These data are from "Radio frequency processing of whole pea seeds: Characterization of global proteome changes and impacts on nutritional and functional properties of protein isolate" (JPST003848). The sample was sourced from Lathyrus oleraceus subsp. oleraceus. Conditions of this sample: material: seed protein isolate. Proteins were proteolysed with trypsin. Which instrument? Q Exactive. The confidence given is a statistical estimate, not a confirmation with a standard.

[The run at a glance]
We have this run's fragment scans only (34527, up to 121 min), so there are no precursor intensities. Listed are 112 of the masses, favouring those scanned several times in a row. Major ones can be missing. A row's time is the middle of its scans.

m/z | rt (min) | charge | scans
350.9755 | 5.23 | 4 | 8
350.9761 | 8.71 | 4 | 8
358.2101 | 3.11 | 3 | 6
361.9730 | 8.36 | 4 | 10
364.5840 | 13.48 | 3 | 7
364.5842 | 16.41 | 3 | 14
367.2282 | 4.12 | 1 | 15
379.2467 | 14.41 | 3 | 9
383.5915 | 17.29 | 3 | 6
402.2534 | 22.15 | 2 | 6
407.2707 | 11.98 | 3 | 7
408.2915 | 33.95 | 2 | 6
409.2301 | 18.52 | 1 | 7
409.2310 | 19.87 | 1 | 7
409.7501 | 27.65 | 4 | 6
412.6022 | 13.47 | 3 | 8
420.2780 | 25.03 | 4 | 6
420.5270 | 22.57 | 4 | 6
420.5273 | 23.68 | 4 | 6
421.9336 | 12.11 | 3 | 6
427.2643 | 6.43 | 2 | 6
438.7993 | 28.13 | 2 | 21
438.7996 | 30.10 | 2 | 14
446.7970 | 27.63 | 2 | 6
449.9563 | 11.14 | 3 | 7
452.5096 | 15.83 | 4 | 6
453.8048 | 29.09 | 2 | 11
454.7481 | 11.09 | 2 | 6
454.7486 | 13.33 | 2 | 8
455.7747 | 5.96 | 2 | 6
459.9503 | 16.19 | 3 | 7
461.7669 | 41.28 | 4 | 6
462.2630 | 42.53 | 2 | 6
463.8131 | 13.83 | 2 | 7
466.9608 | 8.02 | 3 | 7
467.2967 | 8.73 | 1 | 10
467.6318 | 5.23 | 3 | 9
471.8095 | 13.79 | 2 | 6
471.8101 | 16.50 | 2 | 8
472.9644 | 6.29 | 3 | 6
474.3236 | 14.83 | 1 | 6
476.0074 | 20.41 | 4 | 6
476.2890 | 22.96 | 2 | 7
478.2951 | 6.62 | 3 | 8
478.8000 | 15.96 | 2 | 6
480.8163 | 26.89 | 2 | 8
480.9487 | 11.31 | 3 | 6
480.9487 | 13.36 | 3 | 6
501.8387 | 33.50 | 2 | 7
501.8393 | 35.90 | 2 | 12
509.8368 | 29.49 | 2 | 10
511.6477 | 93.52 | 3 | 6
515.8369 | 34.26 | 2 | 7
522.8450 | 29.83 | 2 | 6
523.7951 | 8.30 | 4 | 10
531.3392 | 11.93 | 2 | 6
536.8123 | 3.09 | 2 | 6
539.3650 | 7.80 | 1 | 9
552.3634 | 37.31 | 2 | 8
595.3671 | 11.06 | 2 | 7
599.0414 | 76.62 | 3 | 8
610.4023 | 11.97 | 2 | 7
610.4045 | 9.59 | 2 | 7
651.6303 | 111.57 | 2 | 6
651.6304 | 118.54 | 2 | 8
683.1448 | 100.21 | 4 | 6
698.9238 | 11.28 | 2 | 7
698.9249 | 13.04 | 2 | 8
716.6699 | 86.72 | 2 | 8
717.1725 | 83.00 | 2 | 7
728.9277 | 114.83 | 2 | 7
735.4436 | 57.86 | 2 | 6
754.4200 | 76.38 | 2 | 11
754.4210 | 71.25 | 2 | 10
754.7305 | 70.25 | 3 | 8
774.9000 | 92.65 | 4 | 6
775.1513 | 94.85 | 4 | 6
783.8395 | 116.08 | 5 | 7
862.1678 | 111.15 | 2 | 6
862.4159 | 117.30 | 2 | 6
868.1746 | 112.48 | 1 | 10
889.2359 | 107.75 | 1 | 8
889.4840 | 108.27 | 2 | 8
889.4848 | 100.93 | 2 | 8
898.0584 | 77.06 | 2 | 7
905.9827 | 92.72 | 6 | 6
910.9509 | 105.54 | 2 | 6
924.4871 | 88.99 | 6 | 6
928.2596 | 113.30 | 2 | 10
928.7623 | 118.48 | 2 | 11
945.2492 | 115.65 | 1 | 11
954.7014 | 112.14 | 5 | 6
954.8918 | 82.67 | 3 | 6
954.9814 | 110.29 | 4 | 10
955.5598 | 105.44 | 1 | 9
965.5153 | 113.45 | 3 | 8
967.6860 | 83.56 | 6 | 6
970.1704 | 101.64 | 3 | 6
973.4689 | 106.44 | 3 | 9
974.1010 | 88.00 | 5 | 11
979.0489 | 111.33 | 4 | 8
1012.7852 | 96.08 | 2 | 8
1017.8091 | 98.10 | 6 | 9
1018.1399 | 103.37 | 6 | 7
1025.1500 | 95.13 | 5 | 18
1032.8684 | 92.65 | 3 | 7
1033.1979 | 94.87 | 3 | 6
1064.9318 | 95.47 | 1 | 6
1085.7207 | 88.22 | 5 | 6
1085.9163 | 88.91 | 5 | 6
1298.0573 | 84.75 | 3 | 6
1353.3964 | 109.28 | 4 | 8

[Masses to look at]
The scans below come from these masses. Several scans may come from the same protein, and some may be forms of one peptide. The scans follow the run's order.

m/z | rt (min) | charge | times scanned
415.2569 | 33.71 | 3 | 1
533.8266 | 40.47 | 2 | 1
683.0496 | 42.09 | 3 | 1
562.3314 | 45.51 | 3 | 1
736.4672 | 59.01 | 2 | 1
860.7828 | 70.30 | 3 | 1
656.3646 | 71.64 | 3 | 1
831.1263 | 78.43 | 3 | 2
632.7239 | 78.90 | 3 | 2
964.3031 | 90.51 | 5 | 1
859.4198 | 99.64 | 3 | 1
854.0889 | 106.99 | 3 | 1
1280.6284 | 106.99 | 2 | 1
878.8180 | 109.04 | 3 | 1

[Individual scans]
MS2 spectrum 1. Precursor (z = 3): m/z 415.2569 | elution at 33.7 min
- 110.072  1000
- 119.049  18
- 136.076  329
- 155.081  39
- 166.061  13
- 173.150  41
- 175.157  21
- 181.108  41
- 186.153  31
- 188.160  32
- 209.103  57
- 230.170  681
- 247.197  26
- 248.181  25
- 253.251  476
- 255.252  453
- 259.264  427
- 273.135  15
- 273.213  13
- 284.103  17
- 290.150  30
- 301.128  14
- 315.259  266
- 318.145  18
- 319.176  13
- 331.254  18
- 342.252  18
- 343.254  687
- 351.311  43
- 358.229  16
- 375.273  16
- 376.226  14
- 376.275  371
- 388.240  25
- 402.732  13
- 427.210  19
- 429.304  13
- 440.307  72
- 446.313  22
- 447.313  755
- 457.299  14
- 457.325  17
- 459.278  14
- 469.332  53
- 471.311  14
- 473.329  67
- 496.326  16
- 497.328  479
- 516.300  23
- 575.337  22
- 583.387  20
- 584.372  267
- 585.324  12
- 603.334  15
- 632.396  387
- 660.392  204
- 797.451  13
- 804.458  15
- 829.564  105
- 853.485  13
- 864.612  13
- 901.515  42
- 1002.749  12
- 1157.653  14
Leading candidate: [TMT6plex]-LPGYHAK[TMT6plex]
Confidence: 0.99
Annotated peaks:
110.072: H immonium
136.076: Y immonium
155.081: internal PG
181.108: internal HA-CO
209.103: internal HA
230.170: cleaved tag
273.135: internal YH-CO
301.128: internal YH
315.259: a1
318.145: internal PGY
343.254: b1
376.275: y1
402.732: y5^2
429.304: y2-H2O
440.307: b2
447.313: y2
469.332: a3
497.328: b3
584.372: y3
632.396: a4
660.392: b4
797.451: b5
804.458: y5
901.515: y6

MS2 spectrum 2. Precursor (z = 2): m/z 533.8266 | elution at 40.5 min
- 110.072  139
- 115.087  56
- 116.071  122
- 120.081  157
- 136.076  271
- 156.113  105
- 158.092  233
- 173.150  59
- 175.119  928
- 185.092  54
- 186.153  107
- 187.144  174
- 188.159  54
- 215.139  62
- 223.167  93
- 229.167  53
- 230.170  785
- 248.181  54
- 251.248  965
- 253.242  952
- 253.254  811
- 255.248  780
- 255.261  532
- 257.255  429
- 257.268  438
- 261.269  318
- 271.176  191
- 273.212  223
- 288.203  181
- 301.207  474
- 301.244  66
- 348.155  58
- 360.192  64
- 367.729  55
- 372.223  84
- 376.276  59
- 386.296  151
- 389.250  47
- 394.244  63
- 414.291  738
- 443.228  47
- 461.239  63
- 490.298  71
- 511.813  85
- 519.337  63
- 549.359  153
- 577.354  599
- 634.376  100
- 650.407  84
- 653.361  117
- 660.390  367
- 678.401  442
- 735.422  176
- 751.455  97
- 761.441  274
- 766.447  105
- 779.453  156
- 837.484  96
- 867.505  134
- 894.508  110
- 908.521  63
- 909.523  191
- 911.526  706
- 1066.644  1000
Leading candidate: [TMT6plex]-ALYTTIR
Confidence: 0.99
Annotated peaks:
136.076: Y immonium
158.092: y1-NH3
175.119: y1
230.170: cleaved tag
271.176: y2-NH3
273.212: a1
288.203: y2
301.207: b1
372.223: y3-NH3
386.296: a2
389.250: y3
414.291: b2
490.298: y4
549.359: a3
577.354: b3
650.407: a4
653.361: y5
660.390: b4-H2O
678.401: b4
751.455: a5
761.441: b5-H2O
766.447: y6
779.453: b5
1066.644: precursor

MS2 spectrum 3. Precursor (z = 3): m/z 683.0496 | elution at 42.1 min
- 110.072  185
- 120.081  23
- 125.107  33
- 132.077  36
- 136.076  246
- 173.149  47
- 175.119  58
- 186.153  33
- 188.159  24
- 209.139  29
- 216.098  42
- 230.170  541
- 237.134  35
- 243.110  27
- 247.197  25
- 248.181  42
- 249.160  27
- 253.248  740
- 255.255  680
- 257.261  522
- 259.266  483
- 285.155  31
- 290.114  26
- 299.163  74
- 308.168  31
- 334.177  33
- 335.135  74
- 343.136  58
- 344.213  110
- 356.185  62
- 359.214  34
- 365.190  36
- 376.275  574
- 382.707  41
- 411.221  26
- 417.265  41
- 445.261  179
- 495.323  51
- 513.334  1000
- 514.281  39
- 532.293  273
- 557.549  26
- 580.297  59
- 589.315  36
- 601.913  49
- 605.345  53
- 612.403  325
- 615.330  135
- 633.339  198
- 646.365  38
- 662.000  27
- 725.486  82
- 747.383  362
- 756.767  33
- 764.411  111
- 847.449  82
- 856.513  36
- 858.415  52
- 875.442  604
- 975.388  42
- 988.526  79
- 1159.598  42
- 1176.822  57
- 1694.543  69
Leading candidate: [TMT6plex]-NTSTNQINGYIVHK[TMT6plex]
Confidence: 0.99
Annotated peaks:
110.072: H immonium
136.076: Y immonium
209.139: internal VH-CO
216.098: internal TN
230.170: cleaved tag
237.134: internal VH
243.110: internal NQ
285.155: internal ING
334.177: internal GYI
335.135: internal NGY
344.213: b1
376.275: y1
417.265: a2
445.261: b2
495.323: y2-H2O
513.334: y2
514.281: b3-H2O
532.293: b3
605.345: a4
612.403: y3
615.330: b4-H2O
633.339: b4
725.486: y4
747.383: b5
847.449: a6
858.415: b6-NH3
875.442: b6
988.526: b7
1159.598: b9

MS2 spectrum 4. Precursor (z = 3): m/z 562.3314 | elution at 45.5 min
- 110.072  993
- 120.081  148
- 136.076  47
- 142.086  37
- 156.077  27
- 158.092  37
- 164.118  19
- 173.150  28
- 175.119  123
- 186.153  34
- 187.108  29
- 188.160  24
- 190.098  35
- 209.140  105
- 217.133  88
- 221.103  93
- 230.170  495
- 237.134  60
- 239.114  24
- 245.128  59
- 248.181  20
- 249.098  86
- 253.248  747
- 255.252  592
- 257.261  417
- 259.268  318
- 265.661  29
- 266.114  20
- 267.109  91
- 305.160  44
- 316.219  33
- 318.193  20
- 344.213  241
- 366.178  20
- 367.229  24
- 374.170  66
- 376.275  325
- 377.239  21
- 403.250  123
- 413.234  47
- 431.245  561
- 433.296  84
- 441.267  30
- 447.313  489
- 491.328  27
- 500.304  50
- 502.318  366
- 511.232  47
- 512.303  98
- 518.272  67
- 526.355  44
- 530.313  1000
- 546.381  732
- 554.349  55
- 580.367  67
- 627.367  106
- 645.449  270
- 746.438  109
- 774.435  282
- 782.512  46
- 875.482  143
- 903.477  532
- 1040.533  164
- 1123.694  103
Leading candidate: [TMT6plex]-NSVPFEHVVAK[TMT6plex]
Confidence: 0.99
Annotated peaks:
110.072: H immonium
120.081: F immonium
187.108: internal SV
209.140: internal HV-CO
217.133: internal PF-CO
230.170: cleaved tag
237.134: internal HV
239.114: internal EH-CO
245.128: internal PF
249.098: internal EH-H2O
267.109: internal EH
316.219: a1
344.213: b1
366.178: internal EHV
374.170: internal PFE
376.275: y1
403.250: a2
413.234: b2-H2O
431.245: b2
447.313: y2
502.318: a3
511.232: internal PFEH
512.303: b3-H2O
530.313: b3
546.381: y3
627.367: b4
645.449: y4
746.438: a5
774.435: b5
782.512: y5
875.482: a6
903.477: b6
1040.533: b7

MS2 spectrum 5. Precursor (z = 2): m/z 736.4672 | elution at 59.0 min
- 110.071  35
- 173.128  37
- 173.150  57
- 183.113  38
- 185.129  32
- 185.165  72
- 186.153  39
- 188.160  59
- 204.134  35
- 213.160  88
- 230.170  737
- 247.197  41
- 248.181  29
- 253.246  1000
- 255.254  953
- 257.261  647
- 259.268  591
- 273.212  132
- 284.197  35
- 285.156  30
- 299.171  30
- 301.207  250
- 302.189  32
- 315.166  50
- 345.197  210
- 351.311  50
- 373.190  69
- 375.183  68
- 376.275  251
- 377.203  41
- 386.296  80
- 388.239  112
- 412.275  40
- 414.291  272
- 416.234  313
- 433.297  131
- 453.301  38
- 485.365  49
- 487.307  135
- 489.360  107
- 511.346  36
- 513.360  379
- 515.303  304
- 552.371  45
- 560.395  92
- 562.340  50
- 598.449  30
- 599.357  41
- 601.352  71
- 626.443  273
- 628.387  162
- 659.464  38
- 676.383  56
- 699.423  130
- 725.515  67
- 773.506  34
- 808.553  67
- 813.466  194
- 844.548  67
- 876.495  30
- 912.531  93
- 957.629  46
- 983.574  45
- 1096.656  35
Leading candidate: [TMT6plex]-DAVLANVALK[TMT6plex]
Confidence: 0.80
Competing matches: [TMT6plex]-DAVLANVAIK[TMT6plex], probability 0.20
Annotated peaks, assuming the first:
230.170: cleaved tag
284.197: internal AVL
285.156: internal ANV
299.171: internal LAN
345.197: b1
376.275: y1
388.239: a2
416.234: b2
487.307: a3
489.360: y2
515.303: b3
560.395: y3
628.387: b4
659.464: y4
699.423: b5
773.506: y5
813.466: b6
844.548: y6
912.531: b7
957.629: y7
983.574: b8
1096.656: b9

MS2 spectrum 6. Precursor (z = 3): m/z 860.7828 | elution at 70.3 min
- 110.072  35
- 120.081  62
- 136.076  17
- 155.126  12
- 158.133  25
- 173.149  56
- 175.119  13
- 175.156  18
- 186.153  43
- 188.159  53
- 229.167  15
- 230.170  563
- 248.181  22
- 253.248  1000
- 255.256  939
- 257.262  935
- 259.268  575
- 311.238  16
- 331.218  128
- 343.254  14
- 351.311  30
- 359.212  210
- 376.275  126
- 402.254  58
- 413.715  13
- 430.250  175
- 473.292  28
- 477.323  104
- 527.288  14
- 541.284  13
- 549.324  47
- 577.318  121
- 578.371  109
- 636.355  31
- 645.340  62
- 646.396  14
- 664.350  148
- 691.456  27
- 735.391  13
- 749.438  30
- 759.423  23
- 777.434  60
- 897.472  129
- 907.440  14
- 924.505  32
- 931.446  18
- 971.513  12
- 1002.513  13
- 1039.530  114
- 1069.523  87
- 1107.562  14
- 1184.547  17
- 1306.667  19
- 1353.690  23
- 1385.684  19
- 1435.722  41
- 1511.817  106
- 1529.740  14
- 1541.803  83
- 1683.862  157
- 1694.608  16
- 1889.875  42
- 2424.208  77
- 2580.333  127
Leading candidate: [+229.1629]-EAFSLFDK[+229.1629]DGDGC[+45.9877]ITTK[+229.1629]
Confidence: 0.90
Annotated peaks:
120.081: F immonium
230.170: cleaved tag
331.218: a1
359.212: b1
376.275: y1
402.254: a2
430.250: b2
477.323: y2
549.324: a3
577.318: b3
578.371: y3
636.355: a4
645.340: internal DK[+229.1629]DG
664.350: b4
691.456: y4
735.391: internal FDK[+229.1629]D
749.438: a5
759.423: b5-H2O
777.434: b5
897.472: y6
924.505: b6
1002.513: y14^2
1039.530: b7
1069.523: y8
1184.547: y9
1511.817: b9
1541.803: y10
1683.862: b11
1889.875: b13
2580.333: precursor

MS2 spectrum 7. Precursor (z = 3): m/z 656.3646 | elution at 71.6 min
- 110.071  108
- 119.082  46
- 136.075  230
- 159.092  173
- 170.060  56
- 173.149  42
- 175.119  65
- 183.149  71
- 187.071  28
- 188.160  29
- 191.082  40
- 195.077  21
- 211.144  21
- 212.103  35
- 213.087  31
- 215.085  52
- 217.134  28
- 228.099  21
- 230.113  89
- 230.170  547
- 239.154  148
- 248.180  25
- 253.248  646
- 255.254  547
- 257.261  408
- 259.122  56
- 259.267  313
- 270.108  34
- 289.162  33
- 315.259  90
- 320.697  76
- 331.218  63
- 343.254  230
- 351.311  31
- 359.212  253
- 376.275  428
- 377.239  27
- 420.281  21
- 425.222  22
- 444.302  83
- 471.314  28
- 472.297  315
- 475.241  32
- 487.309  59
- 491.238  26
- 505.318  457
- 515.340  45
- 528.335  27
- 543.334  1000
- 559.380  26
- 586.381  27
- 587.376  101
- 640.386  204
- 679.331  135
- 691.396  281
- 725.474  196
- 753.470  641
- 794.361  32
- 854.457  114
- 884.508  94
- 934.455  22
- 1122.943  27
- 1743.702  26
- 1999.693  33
Leading candidate: [TMT6plex]-EIAPIMTQYWEK[TMT6plex]
Confidence: 0.99
Annotated peaks:
136.075: Y immonium
159.092: W immonium
183.149: internal PI-CO
211.144: internal PI
212.103: internal TQ-H2O
230.113: internal TQ
230.170: cleaved tag
331.218: a1
359.212: b1
376.275: y1
444.302: a2
472.297: b2
487.309: y2-H2O
505.318: y2
515.340: a3
543.334: b3
640.386: b4
691.396: y3
725.474: a5
753.470: b5
854.457: y4
884.508: b6

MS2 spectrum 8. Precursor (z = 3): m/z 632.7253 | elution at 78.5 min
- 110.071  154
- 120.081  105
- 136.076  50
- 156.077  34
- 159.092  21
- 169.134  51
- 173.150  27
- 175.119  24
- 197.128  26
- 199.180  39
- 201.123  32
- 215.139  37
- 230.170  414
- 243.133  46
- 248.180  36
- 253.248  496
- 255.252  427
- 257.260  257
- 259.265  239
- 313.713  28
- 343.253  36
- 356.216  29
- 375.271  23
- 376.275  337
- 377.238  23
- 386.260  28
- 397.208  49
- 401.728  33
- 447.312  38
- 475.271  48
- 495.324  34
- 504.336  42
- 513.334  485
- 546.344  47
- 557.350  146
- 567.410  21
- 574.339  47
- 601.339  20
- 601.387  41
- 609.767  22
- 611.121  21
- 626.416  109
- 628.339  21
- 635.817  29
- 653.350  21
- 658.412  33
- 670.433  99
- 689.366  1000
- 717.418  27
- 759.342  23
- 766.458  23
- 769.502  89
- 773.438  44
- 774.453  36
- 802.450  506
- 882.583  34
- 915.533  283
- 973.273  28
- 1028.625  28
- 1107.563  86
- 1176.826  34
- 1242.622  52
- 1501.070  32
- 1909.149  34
Leading candidate: [TMT6plex]-STGVDIIIEIIHK[TMT6plex]
Confidence: 0.99
Annotated peaks:
110.071: H immonium
215.139: internal IE-CO
230.170: cleaved tag
243.133: internal IE
313.713: y3^2
356.216: internal IIE
376.275: y1
475.271: b3
495.324: y2-H2O
513.334: y2
546.344: a4
574.339: b4
626.416: y3
689.366: b5
774.453: a6
802.450: b6
915.533: b7
1028.625: b8

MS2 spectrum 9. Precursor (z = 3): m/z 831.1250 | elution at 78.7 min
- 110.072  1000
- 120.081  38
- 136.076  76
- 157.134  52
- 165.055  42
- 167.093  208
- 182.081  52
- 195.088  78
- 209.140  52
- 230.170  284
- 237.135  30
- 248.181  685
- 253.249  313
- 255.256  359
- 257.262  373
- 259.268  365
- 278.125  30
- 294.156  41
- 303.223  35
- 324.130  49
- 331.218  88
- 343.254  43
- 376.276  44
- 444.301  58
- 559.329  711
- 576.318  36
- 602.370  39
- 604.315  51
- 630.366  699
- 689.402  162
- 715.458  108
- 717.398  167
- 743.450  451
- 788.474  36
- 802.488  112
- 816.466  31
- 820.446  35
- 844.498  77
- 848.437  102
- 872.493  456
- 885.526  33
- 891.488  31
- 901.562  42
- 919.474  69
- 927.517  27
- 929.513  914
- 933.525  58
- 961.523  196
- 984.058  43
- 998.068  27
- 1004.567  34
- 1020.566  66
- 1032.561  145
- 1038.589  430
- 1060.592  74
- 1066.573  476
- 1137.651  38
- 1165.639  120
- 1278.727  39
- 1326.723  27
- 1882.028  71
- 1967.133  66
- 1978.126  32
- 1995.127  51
Leading candidate: no peptide assigned

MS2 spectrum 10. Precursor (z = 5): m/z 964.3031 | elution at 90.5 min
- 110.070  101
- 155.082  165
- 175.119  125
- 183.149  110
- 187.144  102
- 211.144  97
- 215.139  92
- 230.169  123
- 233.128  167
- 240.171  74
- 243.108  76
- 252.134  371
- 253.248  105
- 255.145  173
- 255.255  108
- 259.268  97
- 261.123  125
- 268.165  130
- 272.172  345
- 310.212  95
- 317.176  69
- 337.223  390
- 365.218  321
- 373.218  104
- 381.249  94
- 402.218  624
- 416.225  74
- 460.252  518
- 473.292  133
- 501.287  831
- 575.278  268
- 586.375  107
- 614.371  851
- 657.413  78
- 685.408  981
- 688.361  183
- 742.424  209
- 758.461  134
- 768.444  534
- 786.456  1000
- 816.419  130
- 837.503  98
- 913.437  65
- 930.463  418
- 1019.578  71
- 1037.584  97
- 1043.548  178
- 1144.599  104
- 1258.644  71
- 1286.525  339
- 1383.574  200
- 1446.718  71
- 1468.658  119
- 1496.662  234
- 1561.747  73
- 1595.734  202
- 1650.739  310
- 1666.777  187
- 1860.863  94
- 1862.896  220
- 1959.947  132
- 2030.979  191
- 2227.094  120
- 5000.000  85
Leading candidate: none found

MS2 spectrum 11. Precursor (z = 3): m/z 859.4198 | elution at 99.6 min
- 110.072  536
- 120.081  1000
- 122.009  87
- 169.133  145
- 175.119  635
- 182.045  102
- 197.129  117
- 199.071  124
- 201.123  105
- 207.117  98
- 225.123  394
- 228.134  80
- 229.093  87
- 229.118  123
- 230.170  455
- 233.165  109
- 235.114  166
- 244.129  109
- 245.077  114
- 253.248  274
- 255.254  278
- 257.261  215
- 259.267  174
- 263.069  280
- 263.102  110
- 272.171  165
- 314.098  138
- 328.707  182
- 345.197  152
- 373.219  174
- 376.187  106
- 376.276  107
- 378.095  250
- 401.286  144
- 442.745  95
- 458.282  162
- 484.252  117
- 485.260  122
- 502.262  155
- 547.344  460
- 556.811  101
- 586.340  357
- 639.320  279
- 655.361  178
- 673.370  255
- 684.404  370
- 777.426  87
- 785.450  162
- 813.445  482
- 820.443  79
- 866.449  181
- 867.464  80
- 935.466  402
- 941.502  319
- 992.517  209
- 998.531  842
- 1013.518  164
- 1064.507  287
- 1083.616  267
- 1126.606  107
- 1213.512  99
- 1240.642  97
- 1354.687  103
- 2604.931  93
Leading candidate: [Acetyl]-SLFDM[Oxidation]DLSGVVNNLFNLHETPR
Confidence: 0.90
Annotated peaks:
110.072: H immonium
120.081: F immonium
175.119: y1
225.123: b2-H2O
244.129: internal SGV
272.171: y2
373.219: y3
376.187: internal LFD
378.095: internal DM[Oxidation]D
484.252: y4-H2O
502.262: y4
639.320: y5
866.449: y7
1013.518: y8
1126.606: y9
1240.642: y10
1354.687: y11

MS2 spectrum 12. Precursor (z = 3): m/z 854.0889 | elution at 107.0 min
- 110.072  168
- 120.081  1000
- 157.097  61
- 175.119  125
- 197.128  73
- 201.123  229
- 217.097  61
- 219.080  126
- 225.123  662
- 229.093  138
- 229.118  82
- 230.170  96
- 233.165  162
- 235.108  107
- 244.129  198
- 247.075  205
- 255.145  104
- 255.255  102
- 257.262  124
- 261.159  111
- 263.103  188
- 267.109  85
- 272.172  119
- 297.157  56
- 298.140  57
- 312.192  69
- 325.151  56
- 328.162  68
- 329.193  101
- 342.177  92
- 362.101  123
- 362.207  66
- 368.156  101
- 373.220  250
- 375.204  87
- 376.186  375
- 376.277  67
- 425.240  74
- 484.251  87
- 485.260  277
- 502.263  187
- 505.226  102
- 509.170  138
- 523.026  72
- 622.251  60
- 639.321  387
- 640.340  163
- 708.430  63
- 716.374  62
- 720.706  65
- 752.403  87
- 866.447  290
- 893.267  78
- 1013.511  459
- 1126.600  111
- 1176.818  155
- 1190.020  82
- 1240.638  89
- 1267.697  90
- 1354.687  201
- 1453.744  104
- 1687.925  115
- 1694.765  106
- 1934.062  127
Compared with scan 11, the neutral mass is about 15.99 Da lighter. Recurring here: that scan's y3, y4, y5, y7, y8, y9, y10 and y11.
Leading candidate: [Acetyl]-SLFDMDLSGVVNNLFNLHETPR
Confidence: 0.99
Annotated peaks:
110.072: H immonium
120.081: F immonium
157.097: internal GV
175.119: y1
201.123: internal LS
219.080: internal DM-CO
225.123: b2-H2O
229.093: internal NN
229.118: internal DL
233.165: internal LF-CO
235.108: internal FD-CO
244.129: internal SGV
247.075: internal DM
255.145: y2-NH3
261.159: internal LF
263.103: internal FD
267.109: internal HE
272.172: y2
328.162: internal VNN
342.177: internal NNL
362.101: internal DMD
362.207: a3
368.156: internal HET
373.220: y3
375.204: internal NLF
376.186: internal LFD
484.251: y4-H2O
502.263: y4
505.226: b4
509.170: internal FDMD
639.321: y5
752.403: y6
866.447: y7
1013.511: y8
1126.600: y9
1240.638: y10
1354.687: y11
1453.744: y12

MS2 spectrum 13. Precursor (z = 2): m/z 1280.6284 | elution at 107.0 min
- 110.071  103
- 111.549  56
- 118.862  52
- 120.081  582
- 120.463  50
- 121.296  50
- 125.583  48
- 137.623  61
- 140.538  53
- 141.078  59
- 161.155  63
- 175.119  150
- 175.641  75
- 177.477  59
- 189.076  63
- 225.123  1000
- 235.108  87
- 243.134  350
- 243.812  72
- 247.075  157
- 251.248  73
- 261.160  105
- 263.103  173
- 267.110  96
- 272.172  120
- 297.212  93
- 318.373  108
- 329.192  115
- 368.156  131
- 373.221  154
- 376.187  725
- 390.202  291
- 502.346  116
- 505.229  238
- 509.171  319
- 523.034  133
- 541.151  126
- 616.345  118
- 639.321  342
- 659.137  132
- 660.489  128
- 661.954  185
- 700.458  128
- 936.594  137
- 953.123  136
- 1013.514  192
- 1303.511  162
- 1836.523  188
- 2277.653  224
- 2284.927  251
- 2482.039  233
Same neutral mass as scan 12, at another charge and at about the same time. Recurring here: that scan's b4, y1, y2, y3, y5 and y8.
Leading candidate: [Acetyl]-SLFDMDLSGVVNNLFNLHETPR
Confidence: 0.90
Annotated peaks:
110.071: H immonium
120.081: F immonium
175.119: y1
225.123: b2-H2O
243.134: b2
272.172: y2
368.156: internal HET
373.221: y3
376.187: internal LFD
390.202: b3
505.229: b4
509.171: internal FDMD
639.321: y5
1013.514: y8

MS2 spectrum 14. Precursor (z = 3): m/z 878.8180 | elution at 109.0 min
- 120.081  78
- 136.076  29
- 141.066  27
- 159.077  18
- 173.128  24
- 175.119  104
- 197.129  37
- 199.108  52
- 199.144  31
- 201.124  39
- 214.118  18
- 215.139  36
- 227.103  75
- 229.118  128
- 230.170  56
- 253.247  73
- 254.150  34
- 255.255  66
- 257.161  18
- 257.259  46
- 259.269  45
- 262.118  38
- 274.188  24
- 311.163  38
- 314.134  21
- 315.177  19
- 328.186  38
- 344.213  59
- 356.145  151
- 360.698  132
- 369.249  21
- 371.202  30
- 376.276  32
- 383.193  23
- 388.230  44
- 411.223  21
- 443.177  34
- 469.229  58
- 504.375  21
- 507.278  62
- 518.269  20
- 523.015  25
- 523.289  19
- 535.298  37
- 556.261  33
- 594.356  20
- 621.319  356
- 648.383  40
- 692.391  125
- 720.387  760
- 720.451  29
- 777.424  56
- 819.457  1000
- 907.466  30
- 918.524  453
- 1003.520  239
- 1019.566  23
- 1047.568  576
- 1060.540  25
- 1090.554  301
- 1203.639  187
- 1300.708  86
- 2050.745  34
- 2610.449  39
Leading candidate: [TMT6plex]-NYNVVVEIASILSPEELFNVR
Confidence: 0.99
Annotated peaks:
120.081: F immonium
136.076: Y immonium
141.066: internal AS-H2O
159.077: internal AS
173.128: internal SI-CO
175.119: y1
199.108: internal PE-CO
199.144: internal VV
201.124: internal SI
214.118: internal NV
227.103: internal PE
229.118: internal VE
230.170: cleaved tag
257.161: y2-NH3
262.118: internal FN
274.188: y2
314.134: internal SPE
328.186: internal VVE
344.213: b1
356.145: internal PEE
371.202: y3-NH3
388.230: y3
443.177: internal SPEE
469.229: internal PEEL
507.278: b2
518.269: y4-NH3
535.298: y4
621.319: b3
648.383: y5
692.391: a4
720.387: b4
777.424: y6
819.457: b5
918.524: b6
1003.520: y8
1019.566: a7
1047.568: b7
1090.554: y9
1203.639: y10
1300.708: b10-H2O

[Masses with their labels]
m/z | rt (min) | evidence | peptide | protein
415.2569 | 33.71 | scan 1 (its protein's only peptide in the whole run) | [TMT6plex]-LPGYHAK[TMT6plex] | Dehydrin (A0A9D5AE83) (rests on one peptide)
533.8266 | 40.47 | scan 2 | [TMT6plex]-ALYTTIR | Annexin (A0A9D4XMD3)
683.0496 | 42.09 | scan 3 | [TMT6plex]-NTSTNQINGYIVHK[TMT6plex] | Acyl-coenzyme A oxidase 4 (A0A9D4Y398)
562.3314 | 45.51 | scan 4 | [TMT6plex]-NSVPFEHVVAK[TMT6plex] | Annexin (A0A9D4XMD3)
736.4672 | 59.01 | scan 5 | [TMT6plex]-DAVLANVALK[TMT6plex] (I or L uncertain) | Annexin (A0A9D4XMD3)
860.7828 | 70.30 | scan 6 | [+229.1629]-EAFSLFDK[+229.1629]DGDGC[+45.9877]ITTK[+229.1629] | Calmodulin-1 (A0A9D4WXU8)
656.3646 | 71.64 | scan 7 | [TMT6plex]-EIAPIMTQYWEK[TMT6plex] | Acyl-coenzyme A oxidase 4 (A0A9D4Y398)
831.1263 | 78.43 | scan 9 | no label | -
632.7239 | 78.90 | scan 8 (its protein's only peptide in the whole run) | [TMT6plex]-STGVDIIIEIIHK[TMT6plex] | HECT-type E3 ubiquitin transferase (A0A9D4YBI5) (rests on one peptide)
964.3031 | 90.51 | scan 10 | no label | -
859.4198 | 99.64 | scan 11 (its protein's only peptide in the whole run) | [Acetyl]-SLFDM[Oxidation]DLSGVVNNLFNLHETPR | SHSP domain-containing protein (A0A9D4XL88) (rests on one peptide)
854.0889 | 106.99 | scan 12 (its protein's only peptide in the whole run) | [Acetyl]-SLFDMDLSGVVNNLFNLHETPR | SHSP domain-containing protein (A0A9D4XL88) (rests on one peptide)
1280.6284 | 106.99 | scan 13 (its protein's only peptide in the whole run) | [Acetyl]-SLFDMDLSGVVNNLFNLHETPR | SHSP domain-containing protein (A0A9D4XL88) (rests on one peptide)
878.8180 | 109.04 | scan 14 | [TMT6plex]-NYNVVVEIASILSPEELFNVR | Annexin (A0A9D4XMD3)

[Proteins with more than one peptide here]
- Scans 2, 4, 5 and 14: 4 peptides of Annexin (KIW84_044884, A0A9D4XMD3). These scans cover residues 87-96, 100-120, 229-235 and 285-295 of its 313 residues.
- Scans 3 and 7: 2 peptides of Acyl-coenzyme A oxidase 4 (KIW84_034160, A0A9D4Y398). These scans cover residues 69-80 and 217-230 of its 433 residues.